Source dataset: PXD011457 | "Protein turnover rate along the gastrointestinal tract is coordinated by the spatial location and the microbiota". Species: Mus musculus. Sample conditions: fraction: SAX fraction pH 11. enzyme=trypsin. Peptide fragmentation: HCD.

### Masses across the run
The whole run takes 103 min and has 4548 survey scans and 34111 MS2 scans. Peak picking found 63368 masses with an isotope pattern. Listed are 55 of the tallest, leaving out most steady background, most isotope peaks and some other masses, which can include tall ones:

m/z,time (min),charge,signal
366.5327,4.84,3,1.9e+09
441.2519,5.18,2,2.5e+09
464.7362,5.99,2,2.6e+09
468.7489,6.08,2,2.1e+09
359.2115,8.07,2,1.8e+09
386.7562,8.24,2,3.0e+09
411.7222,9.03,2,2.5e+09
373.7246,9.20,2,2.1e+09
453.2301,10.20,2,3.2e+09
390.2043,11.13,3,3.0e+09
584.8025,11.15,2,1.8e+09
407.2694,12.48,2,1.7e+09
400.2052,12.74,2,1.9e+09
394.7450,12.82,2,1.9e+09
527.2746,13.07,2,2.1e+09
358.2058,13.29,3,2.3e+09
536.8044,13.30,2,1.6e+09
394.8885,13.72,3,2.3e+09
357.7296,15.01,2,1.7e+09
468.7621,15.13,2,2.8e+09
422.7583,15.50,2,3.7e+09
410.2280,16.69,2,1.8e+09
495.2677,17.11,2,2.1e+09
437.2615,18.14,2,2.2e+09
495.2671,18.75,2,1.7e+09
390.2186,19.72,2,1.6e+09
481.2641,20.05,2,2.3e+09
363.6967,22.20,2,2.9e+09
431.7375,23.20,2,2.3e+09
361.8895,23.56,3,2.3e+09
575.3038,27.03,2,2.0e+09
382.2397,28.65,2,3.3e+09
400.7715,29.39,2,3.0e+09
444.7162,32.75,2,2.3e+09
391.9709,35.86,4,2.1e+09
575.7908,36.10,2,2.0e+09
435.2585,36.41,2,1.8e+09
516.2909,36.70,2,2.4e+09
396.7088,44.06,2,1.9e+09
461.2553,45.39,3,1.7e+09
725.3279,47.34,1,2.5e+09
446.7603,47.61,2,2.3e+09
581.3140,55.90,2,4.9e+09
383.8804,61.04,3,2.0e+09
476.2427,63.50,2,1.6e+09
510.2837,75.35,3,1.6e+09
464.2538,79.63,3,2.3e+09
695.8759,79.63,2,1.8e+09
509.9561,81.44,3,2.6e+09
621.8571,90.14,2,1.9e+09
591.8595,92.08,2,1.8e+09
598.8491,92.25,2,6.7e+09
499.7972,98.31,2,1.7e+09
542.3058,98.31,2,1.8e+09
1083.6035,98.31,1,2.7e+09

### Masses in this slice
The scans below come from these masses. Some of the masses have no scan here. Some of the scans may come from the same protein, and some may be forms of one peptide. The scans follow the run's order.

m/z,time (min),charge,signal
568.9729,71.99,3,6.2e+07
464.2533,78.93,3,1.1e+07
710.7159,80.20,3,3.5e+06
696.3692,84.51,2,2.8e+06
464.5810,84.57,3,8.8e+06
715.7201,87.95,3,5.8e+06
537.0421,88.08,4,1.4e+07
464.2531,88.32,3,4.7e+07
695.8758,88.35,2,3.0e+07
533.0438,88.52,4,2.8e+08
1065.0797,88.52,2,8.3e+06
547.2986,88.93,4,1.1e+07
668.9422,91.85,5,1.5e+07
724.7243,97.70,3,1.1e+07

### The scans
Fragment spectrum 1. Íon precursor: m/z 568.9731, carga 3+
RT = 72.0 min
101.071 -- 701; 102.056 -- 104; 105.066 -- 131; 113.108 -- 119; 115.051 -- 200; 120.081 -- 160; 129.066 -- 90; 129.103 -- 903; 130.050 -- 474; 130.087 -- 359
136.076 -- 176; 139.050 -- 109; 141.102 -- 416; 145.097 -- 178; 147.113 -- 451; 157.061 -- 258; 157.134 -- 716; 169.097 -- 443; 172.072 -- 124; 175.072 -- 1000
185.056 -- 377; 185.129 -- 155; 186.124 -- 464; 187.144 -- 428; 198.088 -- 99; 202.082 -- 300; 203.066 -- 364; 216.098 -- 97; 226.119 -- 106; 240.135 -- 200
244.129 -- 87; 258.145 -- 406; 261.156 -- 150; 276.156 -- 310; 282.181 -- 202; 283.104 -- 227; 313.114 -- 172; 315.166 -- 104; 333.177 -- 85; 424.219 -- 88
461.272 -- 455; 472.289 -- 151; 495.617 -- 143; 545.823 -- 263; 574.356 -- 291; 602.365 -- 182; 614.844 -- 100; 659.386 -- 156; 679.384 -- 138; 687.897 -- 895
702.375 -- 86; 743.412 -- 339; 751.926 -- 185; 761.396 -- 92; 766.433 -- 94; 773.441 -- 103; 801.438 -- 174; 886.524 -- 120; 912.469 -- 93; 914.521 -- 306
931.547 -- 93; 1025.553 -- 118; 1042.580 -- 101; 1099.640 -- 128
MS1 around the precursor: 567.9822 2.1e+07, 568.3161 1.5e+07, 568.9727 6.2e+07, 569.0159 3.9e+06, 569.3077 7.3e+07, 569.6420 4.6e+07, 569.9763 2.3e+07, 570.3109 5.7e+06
Proposed peptide: DSQGNLFRNVLK(+57.02)EK [0.70]
Source protein: Fructose-bisphosphate aldolase B (Aldob, Q91Y97), if the peptide is right
Explained peaks:
147.11 y1
276.16 y2
461.27 y3
574.36 y4
472.29 y7^2
545.82 y8^2
602.37 y9^2
659.39 y10^2
687.90 y11^2
751.93 y12^2
203.07 b2
129.10 y1-H2O
130.09 y1-NH3
258.15 y2-H2O
679.38 y11-NH3^2
743.41 y12-NH3^2
185.06 b2-H2O
313.11 b3-H2O
175.07 a2
172.07 GN internal
198.09 SQ-H2O internal
216.10 SQ internal
315.17 K(+57.02)E internal
101.07 imm Q
102.06 imm E
120.08 imm F

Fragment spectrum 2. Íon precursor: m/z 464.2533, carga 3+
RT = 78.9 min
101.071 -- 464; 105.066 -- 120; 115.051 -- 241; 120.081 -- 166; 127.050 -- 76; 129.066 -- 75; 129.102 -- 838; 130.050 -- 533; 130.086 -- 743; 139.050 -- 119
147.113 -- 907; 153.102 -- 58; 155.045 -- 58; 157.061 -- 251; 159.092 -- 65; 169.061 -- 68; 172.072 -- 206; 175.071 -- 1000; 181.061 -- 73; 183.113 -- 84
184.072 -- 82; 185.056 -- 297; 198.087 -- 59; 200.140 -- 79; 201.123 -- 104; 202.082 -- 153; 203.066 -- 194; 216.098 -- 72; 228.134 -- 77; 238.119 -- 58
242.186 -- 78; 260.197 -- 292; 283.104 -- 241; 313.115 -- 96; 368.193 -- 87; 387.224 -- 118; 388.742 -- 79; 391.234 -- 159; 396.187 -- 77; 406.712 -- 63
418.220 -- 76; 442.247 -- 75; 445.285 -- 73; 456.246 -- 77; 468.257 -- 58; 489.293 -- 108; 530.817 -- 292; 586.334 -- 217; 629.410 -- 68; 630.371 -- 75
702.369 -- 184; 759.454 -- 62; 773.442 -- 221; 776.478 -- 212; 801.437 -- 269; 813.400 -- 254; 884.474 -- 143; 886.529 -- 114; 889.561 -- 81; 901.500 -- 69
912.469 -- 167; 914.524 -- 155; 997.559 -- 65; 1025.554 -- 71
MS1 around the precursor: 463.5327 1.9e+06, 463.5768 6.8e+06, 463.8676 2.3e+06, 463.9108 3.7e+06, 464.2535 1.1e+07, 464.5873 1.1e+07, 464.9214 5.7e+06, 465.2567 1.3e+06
Proposed peptide: DSQGNLFRNVLK [0.99]
Source protein: Fructose-bisphosphate aldolase B (Aldob, Q91Y97)
Explained peaks:
147.11 y1
260.20 y2
629.41 y5
776.48 y6
388.74 y6^2
889.56 y7
445.29 y7^2
530.82 y9^2
203.07 b2
129.10 y1-H2O
130.09 y1-NH3
242.19 y2-H2O
759.45 y6-NH3
586.33 y10-NH3^2
185.06 b2-H2O
313.12 b3-H2O
175.07 a2
172.07 GN internal
198.09 SQ-H2O internal
200.14 NL-CO internal
216.10 SQ internal
228.13 NL internal
418.22 FRN internal
101.07 imm Q
120.08 imm F

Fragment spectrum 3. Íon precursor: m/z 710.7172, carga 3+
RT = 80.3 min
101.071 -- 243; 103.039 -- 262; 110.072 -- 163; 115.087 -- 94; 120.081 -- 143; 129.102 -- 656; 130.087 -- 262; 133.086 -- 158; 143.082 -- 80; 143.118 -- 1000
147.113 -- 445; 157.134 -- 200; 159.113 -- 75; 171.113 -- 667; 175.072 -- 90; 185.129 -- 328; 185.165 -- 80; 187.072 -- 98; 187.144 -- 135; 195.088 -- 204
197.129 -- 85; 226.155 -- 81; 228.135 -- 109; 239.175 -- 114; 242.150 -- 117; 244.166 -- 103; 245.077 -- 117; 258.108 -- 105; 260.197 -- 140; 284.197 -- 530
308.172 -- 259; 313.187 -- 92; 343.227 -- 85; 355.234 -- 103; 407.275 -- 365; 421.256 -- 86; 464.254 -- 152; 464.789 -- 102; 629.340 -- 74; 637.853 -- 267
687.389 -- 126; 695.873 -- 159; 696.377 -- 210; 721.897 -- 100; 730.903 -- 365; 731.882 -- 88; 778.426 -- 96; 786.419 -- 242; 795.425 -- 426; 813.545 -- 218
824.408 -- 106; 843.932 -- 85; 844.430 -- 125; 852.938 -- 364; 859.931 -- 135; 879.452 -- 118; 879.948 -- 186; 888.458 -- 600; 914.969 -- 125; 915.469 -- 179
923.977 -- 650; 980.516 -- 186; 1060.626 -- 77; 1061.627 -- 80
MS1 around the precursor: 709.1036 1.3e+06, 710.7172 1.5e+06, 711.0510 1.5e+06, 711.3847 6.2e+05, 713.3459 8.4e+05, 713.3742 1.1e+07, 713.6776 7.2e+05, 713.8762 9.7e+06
Proposed peptide: GILAADESVGTMGN(+0.98)RLQRIK [0.98]
Source protein: Fructose-bisphosphate aldolase B (Aldob, Q91Y97)
Explained peaks:
147.11 y1
260.20 y2
813.55 y6
407.28 y6^2
464.79 y7^2
637.85 y11^2
687.39 y12^2
730.90 y13^2
795.43 y14^2
852.94 y15^2
888.46 y16^2
923.98 y17^2
980.52 y18^2
171.11 b2
284.20 b3
355.23 b4
129.10 y1-H2O
130.09 y1-NH3
629.34 y11-NH3^2
721.90 y13-H2O^2
786.42 y14-H2O^2
843.93 y15-H2O^2
844.43 y15-NH3^2
879.45 y16-H2O^2
879.95 y16-NH3^2
914.97 y17-H2O^2
915.47 y17-NH3^2
143.12 a2
115.09 AA-CO internal
143.08 AA internal
157.13 LA-CO internal
185.13 LA internal
187.07 AD internal
242.15 LQ internal
245.08 DE internal
258.11 AAD internal
101.07 imm Q

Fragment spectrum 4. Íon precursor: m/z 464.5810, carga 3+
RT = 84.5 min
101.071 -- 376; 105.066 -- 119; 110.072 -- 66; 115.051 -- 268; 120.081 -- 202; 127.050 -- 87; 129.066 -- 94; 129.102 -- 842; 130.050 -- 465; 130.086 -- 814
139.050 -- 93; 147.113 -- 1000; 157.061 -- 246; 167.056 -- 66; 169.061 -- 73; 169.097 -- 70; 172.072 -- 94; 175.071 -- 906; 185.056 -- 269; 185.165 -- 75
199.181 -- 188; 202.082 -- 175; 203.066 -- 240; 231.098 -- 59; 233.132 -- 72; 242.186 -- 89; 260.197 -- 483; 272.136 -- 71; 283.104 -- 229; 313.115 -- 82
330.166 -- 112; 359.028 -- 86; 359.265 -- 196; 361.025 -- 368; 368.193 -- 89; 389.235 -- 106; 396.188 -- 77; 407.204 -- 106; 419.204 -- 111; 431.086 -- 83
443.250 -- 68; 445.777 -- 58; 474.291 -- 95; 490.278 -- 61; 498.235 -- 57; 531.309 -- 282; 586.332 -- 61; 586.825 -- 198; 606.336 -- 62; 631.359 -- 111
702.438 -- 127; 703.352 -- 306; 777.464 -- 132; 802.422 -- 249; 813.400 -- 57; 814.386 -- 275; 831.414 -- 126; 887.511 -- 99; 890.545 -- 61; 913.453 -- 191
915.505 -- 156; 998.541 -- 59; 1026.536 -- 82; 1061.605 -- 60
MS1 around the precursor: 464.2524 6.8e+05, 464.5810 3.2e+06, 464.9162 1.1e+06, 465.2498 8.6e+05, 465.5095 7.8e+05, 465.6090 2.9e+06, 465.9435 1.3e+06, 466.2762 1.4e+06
Compared with scan 2, this peptide measures about 0.98 Da heavier. Shared peaks include scan 2's b2, y1 and y2. Shifted by that mass, divided by the ion's charge: that scan's y6 to 777.46, y6^2 to 389.24, y7 to 890.55, y7^2 to 445.78, y9^2 to 531.31.
Proposed peptide: DSQGNLFRN(+0.98)VLK [0.98]
Source protein: Fructose-bisphosphate aldolase B (Aldob, Q91Y97)
Explained peaks:
147.11 y1
260.20 y2
359.27 y3
474.29 y4
777.46 y6
389.24 y6^2
890.55 y7
445.78 y7^2
1061.61 y9
531.31 y9^2
203.07 b2
129.10 y1-H2O
130.09 y1-NH3
242.19 y2-H2O
586.83 y10-NH3^2
185.06 b2-H2O
313.12 b3-H2O
175.07 a2
172.07 GN internal
272.14 RN(+0.98) internal
419.20 FRN(+0.98) internal
101.07 imm Q
120.08 imm F

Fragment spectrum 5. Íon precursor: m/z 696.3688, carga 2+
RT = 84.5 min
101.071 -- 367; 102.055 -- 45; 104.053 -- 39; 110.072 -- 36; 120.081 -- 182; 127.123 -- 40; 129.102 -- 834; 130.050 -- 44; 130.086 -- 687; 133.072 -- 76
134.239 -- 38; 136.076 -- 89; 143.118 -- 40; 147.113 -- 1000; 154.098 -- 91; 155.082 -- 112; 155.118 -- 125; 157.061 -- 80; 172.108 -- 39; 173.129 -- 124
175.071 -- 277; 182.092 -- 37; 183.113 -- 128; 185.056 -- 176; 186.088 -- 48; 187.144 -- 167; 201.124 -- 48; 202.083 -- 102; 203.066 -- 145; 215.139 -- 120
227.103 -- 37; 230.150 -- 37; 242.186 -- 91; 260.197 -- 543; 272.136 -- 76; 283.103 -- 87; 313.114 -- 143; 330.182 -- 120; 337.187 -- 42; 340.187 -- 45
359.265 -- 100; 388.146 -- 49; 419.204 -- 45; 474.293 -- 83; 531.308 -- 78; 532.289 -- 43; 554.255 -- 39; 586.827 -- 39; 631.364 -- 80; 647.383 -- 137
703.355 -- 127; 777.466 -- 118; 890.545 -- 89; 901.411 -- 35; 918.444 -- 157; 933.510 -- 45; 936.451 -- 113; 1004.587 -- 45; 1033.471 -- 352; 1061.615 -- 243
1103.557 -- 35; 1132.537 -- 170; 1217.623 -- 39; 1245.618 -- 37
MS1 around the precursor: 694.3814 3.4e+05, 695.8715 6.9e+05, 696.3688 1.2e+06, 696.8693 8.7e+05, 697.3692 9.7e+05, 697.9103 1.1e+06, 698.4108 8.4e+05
The same neutral mass as scan 4, in a different charge state and at about the same time. The peaks in common include that scan's y1, y2, y3, y4, y6, y7, y9 and y9^2.
Proposed peptide: DSQGNLFRN(+0.98)VLK [0.99]
Source protein: Fructose-bisphosphate aldolase B (Aldob, Q91Y97)
Explained peaks:
147.11 y1
260.20 y2
359.27 y3
474.29 y4
777.47 y6
890.55 y7
1004.59 y8
1061.62 y9
531.31 y9^2
203.07 b2
388.15 b4
918.44 b8
1033.47 b9
1132.54 b10
1245.62 b11
129.10 y1-H2O
130.09 y1-NH3
242.19 y2-H2O
586.83 y10-NH3^2
185.06 b2-H2O
313.11 b3-H2O
901.41 b8-NH3
175.07 a2
1217.62 a11
186.09 QG internal
272.14 RN(+0.98) internal
419.20 FRN(+0.98) internal
532.29 LFRN(+0.98) internal
101.07 imm Q
120.08 imm F

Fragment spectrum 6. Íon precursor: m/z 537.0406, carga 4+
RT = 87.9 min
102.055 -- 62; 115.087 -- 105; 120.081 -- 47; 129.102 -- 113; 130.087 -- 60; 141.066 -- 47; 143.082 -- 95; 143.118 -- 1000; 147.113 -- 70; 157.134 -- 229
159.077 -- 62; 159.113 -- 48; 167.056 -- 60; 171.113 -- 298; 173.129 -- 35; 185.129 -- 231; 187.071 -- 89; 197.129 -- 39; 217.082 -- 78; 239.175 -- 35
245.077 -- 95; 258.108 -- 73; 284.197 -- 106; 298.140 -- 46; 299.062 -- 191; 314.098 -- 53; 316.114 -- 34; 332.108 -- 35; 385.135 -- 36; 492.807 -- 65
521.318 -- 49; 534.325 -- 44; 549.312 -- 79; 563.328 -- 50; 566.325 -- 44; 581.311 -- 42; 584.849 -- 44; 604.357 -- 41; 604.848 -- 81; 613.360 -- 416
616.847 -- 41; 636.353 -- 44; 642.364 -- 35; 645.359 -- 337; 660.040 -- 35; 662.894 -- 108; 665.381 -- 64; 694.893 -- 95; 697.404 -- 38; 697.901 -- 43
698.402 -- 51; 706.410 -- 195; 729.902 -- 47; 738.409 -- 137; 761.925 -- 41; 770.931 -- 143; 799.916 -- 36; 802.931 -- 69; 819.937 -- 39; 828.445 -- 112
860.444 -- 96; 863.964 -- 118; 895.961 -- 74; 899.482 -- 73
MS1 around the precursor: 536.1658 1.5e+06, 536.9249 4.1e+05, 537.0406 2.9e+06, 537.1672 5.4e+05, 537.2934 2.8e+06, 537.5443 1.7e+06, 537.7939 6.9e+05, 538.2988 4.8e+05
Relative to scan 3, the neutral mass is about 15.00 Da heavier. Recurring here: scan 3's b2, b3 and y1. Moved by the same mass, divided by the ion's charge: scan 3's y11^2 to 645.36, y12^2 to 694.89, y13^2 to 738.41, y14^2 to 802.93, y15^2 to 860.44.
Proposed peptide: GILAADESVGTM(+15.99)GNRLQRIK [0.99]
Source protein: Fructose-bisphosphate aldolase B (Aldob, Q91Y97)
Explained peaks:
147.11 y1
492.81 y8^2
566.33 y9^2
616.85 y10^2
645.36 y11^2
694.89 y12^2
738.41 y13^2
802.93 y14^2
860.44 y15^2
895.96 y16^2
171.11 b2
284.20 b3
129.10 y1-H2O
130.09 y1-NH3
534.33 y9-CH4SO^2
584.85 y10-CH4SO^2
613.36 y11-CH4SO^2
636.35 y11-H2O^2
662.89 y12-CH4SO^2
706.41 y13-CH4SO^2
729.90 y13-NH3^2
770.93 y14-CH4SO^2
828.45 y15-CH4SO^2
863.96 y16-CH4SO^2
143.12 a2
258.11 AAD internal
314.10 DES-H2O internal
316.11 ADE internal
332.11 DES internal
102.06 imm E

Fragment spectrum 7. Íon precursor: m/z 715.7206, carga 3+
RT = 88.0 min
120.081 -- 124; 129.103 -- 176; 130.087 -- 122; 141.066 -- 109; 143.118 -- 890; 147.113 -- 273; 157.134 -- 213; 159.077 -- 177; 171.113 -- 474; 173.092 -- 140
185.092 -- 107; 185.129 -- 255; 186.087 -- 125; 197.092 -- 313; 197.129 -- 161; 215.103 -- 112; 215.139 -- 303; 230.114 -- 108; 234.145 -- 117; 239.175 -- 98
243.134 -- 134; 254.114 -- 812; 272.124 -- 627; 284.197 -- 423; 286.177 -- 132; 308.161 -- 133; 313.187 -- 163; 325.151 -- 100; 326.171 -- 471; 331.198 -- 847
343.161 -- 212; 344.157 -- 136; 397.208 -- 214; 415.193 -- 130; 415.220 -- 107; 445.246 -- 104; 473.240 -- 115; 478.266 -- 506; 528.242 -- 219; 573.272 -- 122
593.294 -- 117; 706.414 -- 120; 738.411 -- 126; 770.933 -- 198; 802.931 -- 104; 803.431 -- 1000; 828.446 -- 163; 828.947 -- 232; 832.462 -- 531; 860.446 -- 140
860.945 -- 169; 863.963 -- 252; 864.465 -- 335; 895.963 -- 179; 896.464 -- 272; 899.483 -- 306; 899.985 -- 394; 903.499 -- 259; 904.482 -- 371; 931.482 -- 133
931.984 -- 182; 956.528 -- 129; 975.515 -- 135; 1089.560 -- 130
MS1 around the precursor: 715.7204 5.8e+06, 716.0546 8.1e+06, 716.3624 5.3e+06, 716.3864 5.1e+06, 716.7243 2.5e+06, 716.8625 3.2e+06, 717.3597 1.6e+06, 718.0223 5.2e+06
Same neutral mass as scan 6, in a different charge state and at about the same time. The peaks in common include scan 6's b2, b3, y1, y13^2, y14^2, y15^2 and y16^2.
Proposed peptide: GILAADESVGTM(+15.99)GNRLQRIK [0.90]
Source protein: Fructose-bisphosphate aldolase B (Aldob, Q91Y97)
Explained peaks:
147.11 y1
738.41 y13^2
802.93 y14^2
860.45 y15^2
895.96 y16^2
931.48 y17^2
171.11 b2
284.20 b3
129.10 y1-H2O
130.09 y1-NH3
706.41 y13-CH4SO^2
770.93 y14-CH4SO^2
828.45 y15-CH4SO^2
863.96 y16-CH4SO^2
899.48 y17-CH4SO^2
143.12 a2
828.95 y15-CH4SO^2 M+1
860.95 y15^2 M+1
864.47 y16-CH4SO^2 M+1
896.46 y16^2 M+1
899.99 y17-CH4SO^2 M+1
931.98 y17^2 M+1

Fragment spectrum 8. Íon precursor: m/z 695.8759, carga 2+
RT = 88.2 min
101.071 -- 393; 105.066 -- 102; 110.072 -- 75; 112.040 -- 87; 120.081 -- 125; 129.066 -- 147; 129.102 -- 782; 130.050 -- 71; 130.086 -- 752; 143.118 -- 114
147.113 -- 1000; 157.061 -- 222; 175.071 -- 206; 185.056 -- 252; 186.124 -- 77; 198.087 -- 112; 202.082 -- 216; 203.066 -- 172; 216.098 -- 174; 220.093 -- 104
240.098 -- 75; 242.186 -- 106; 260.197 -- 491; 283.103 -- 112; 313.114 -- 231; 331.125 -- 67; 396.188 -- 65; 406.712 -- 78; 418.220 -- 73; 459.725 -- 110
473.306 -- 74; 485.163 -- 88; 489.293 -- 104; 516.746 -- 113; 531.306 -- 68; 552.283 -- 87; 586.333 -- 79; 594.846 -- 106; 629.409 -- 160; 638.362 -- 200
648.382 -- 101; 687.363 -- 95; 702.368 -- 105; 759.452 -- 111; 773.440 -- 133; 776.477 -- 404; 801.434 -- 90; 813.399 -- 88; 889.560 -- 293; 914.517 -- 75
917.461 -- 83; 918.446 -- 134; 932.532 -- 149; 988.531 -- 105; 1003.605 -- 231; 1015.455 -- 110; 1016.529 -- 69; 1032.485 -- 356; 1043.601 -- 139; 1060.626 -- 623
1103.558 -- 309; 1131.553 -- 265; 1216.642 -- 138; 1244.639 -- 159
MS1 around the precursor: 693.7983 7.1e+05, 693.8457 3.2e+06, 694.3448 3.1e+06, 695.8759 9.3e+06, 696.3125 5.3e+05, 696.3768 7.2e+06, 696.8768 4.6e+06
The same neutral mass as scan 2, in a different charge state, but 9 min later. The peaks in common include scan 2's b2, y1, y2, y5, y6 and y7.
Proposed peptide: DSQGNLFRNVLK [0.99]
Source protein: Fructose-bisphosphate aldolase B (Aldob, Q91Y97)
Explained peaks:
147.11 y1
260.20 y2
473.31 y4
629.41 y5
776.48 y6
889.56 y7
1003.61 y8
1060.63 y9
594.85 y10^2
638.36 y11^2
203.07 b2
331.13 b3
918.45 b8
459.73 b8^2
1032.49 b9
516.75 b9^2
1131.55 b10
1244.64 b11
129.10 y1-H2O
130.09 y1-NH3
242.19 y2-H2O
759.45 y6-NH3
1043.60 y9-NH3
586.33 y10-NH3^2
185.06 b2-H2O
313.11 b3-H2O
485.16 b5-NH3
1015.46 b9-NH3
175.07 a2
1103.56 a10
1216.64 a11
687.36 precursor-NH3^2
198.09 SQ-H2O internal
216.10 SQ internal
418.22 FRN internal
531.31 NLFR internal
101.07 imm Q
120.08 imm F

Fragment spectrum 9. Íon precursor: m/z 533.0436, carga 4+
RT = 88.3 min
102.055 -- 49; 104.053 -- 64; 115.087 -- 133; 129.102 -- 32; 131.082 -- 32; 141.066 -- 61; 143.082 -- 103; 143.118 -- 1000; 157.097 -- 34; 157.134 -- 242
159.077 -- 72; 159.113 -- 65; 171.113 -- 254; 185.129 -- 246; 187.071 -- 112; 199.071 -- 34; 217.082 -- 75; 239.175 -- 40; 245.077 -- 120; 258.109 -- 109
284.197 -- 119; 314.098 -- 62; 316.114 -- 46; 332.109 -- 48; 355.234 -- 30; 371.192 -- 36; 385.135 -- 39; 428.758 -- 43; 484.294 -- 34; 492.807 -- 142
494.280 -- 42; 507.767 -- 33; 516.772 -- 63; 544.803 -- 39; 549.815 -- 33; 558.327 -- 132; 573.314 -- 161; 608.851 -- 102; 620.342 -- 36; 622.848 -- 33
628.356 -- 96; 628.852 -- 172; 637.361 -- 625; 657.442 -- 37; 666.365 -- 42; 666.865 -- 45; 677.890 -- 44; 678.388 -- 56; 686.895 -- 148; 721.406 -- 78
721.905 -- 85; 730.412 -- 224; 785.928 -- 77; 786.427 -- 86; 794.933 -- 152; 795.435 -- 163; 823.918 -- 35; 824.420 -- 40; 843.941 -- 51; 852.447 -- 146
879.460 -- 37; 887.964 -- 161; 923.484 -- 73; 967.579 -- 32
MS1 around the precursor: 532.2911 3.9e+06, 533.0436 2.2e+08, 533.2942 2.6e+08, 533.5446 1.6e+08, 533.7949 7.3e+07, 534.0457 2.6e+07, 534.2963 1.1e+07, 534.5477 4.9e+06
Relative to scan 3, this peptide measures about 0.98 Da lighter. The peaks in common include scan 3's b2, b3 and b4. Shifted by that mass, divided by the ion's charge: scan 3's y11^2 to 637.36, y12^2 to 686.90, y13^2 to 730.41, y14^2 to 794.93, y15^2 to 852.45.
Proposed peptide: GILAADESVGTMGNRLQRIK [0.99]
Source protein: Fructose-bisphosphate aldolase B (Aldob, Q91Y97)
Explained peaks:
657.44 y5
492.81 y8^2
558.33 y9^2
608.85 y10^2
637.36 y11^2
686.90 y12^2
730.41 y13^2
794.93 y14^2
852.45 y15^2
887.96 y16^2
923.48 y17^2
171.11 b2
284.20 b3
355.23 b4
129.10 y1-H2O
967.58 y8-NH3
484.29 y8-NH3^2
549.82 y9-NH3^2
628.36 y11-H2O^2
628.85 y11-NH3^2
677.89 y12-H2O^2
678.39 y12-NH3^2
721.41 y13-H2O^2
721.91 y13-NH3^2
785.93 y14-H2O^2
786.43 y14-NH3^2
843.94 y15-NH3^2
879.46 y16-NH3^2
143.12 a2
115.09 AA-CO internal
131.08 GT-CO internal
141.07 GT-H2O internal
143.08 AA internal
157.10 VG internal
157.13 LA-CO internal
159.08 GT internal
185.13 LA internal
187.07 AD internal
199.07 ES-H2O internal
217.08 ES internal
245.08 DE internal
258.11 AAD internal
314.10 DES-H2O internal
316.11 ADE internal
332.11 DES internal
371.19 LAAD internal
102.06 imm E
104.05 imm M
795.44 y14^2 M+1

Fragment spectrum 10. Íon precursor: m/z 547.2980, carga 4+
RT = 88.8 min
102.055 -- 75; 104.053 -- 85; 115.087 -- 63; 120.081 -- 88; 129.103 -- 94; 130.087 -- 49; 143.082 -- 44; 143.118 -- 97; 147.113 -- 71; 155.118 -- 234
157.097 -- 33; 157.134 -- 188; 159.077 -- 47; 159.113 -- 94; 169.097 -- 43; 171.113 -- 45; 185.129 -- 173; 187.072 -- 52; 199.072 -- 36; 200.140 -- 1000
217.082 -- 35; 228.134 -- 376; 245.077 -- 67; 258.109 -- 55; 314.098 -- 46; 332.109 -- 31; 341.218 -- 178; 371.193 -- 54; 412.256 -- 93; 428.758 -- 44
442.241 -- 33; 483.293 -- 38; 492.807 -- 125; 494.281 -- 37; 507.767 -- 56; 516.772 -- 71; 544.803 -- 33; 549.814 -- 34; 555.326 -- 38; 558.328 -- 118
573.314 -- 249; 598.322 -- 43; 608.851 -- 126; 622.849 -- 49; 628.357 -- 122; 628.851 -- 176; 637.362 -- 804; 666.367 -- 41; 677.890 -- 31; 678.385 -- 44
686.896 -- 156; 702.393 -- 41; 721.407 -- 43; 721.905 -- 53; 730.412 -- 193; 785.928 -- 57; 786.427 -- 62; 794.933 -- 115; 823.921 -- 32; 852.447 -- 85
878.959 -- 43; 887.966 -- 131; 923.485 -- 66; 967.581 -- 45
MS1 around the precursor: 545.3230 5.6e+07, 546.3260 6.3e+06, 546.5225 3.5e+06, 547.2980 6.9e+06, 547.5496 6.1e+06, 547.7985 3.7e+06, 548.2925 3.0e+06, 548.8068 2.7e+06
Against scan 9, the neutral mass is about 57.02 Da heavier. Recurring here: scan 9's y10^2, y11^2, y12^2, y13^2, y14^2, y15^2, y16^2 and y17^2. Moved by the same mass: scan 9's b2 to 228.13, b3 to 341.22, b4 to 412.26.
Proposed peptide: (+57.02)-GILAADESVGTMGNRLQRIK [0.70]
Source protein: Fructose-bisphosphate aldolase B (Aldob, Q91Y97), if the peptide is right
Explained peaks:
147.11 y1
492.81 y8^2
558.33 y9^2
608.85 y10^2
637.36 y11^2
686.90 y12^2
730.41 y13^2
794.93 y14^2
852.45 y15^2
887.97 y16^2
923.49 y17^2
228.13 b2
341.22 b3
412.26 b4
483.29 b5
598.32 b6
129.10 y1-H2O
130.09 y1-NH3
967.58 y8-NH3
549.81 y9-NH3^2
628.36 y11-H2O^2
628.85 y11-NH3^2
677.89 y12-H2O^2
678.39 y12-NH3^2
721.41 y13-H2O^2
721.91 y13-NH3^2
785.93 y14-H2O^2
786.43 y14-NH3^2
878.96 y16-H2O^2
200.14 a2
115.09 AA-CO internal
143.08 AA internal
157.10 VG internal
157.13 LA-CO internal
159.08 GT internal
185.13 LA internal
187.07 AD internal
199.07 ES-H2O internal
217.08 ES internal
245.08 DE internal
258.11 AAD internal
314.10 DES-H2O internal
332.11 DES internal
371.19 LAAD internal
102.06 imm E
104.05 imm M

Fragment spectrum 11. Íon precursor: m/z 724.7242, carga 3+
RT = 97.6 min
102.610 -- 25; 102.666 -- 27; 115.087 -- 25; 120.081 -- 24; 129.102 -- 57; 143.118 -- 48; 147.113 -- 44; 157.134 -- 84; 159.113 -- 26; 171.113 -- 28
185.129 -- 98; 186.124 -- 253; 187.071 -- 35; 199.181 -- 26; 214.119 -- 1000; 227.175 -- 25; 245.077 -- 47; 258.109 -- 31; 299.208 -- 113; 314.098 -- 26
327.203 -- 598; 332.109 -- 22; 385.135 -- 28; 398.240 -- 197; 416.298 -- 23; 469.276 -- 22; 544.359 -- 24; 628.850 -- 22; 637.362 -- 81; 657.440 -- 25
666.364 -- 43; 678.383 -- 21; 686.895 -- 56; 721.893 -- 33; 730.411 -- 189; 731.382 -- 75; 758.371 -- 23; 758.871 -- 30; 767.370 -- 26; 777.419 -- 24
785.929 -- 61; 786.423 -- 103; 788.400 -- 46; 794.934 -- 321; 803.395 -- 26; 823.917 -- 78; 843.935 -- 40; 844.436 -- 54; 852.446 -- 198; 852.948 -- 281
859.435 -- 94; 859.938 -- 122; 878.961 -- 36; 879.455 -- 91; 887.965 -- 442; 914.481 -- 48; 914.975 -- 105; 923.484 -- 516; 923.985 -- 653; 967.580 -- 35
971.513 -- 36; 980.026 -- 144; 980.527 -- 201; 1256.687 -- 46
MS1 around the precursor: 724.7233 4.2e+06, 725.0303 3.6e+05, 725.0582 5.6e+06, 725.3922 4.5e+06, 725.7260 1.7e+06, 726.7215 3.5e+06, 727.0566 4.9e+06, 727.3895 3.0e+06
Against scan 9, this peptide measures about 43.01 Da heavier. Shared peaks include that scan's y5, y11^2, y12^2, y13^2, y14^2, y15^2, y16^2 and y17^2. Shifted by that mass: scan 9's b2 to 214.12, b3 to 327.20, b4 to 398.24.
Proposed peptide: (+43.01)-GILAADESVGTMGNRLQRIK [0.90]
Source protein: Fructose-bisphosphate aldolase B (Aldob, Q91Y97)
Explained peaks:
147.11 y1
416.30 y3
544.36 y4
657.44 y5
637.36 y11^2
686.90 y12^2
730.41 y13^2
794.93 y14^2
852.45 y15^2
887.97 y16^2
923.48 y17^2
980.03 y18^2
214.12 b2
327.20 b3
398.24 b4
469.28 b5
758.37 b15^2
129.10 y1-H2O
967.58 y8-NH3
1256.69 y11-NH3
628.85 y11-NH3^2
678.38 y12-NH3^2
721.89 y13-NH3^2
785.93 y14-H2O^2
786.42 y14-NH3^2
843.94 y15-NH3^2
878.96 y16-H2O^2
879.46 y16-NH3^2
914.48 y17-H2O^2
914.98 y17-NH3^2
971.51 y18-NH3^2
186.12 a2
299.21 a3
157.13 LA-CO internal
185.13 LA internal
187.07 AD internal
199.18 IL-CO internal
227.18 IL internal
245.08 DE internal
258.11 AAD internal
314.10 DES-H2O internal
332.11 DES internal
758.87 b15^2 M+1
844.44 y15-NH3^2 M+1
852.95 y15^2 M+1
923.99 y17^2 M+1
980.53 y18^2 M+1

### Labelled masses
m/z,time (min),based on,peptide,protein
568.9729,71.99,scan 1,DSQGNLFRNVLK(+57.02)EK (uncertain),"Aldob, if the peptide is right"
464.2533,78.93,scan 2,DSQGNLFRNVLK,Aldob
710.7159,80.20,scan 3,GILAADESVGTMGN(+0.98)RLQRIK,Aldob
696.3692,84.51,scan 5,DSQGNLFRN(+0.98)VLK,Aldob
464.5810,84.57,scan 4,DSQGNLFRN(+0.98)VLK,Aldob
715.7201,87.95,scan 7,GILAADESVGTM(+15.99)GNRLQRIK,Aldob
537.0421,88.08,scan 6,GILAADESVGTM(+15.99)GNRLQRIK,Aldob
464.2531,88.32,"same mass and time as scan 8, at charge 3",DSQGNLFRNVLK,Aldob
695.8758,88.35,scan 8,DSQGNLFRNVLK,Aldob
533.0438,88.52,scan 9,GILAADESVGTMGNRLQRIK,Aldob
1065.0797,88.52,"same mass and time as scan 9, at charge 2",GILAADESVGTMGNRLQRIK,Aldob
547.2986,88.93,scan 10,(+57.02)-GILAADESVGTMGNRLQRIK (uncertain),"Aldob, if the peptide is right"
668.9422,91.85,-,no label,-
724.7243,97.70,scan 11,(+43.01)-GILAADESVGTMGNRLQRIK,Aldob

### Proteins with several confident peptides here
- Scans 2, 3, 4, 5, 6, 7, 8, 9 and 11: 2 peptides of Fructose-bisphosphate aldolase B (Aldob, Q91Y97). These scans cover residues 29-48 and 88-99 of its 364 residues. Scans 1 and 10 may belong here too.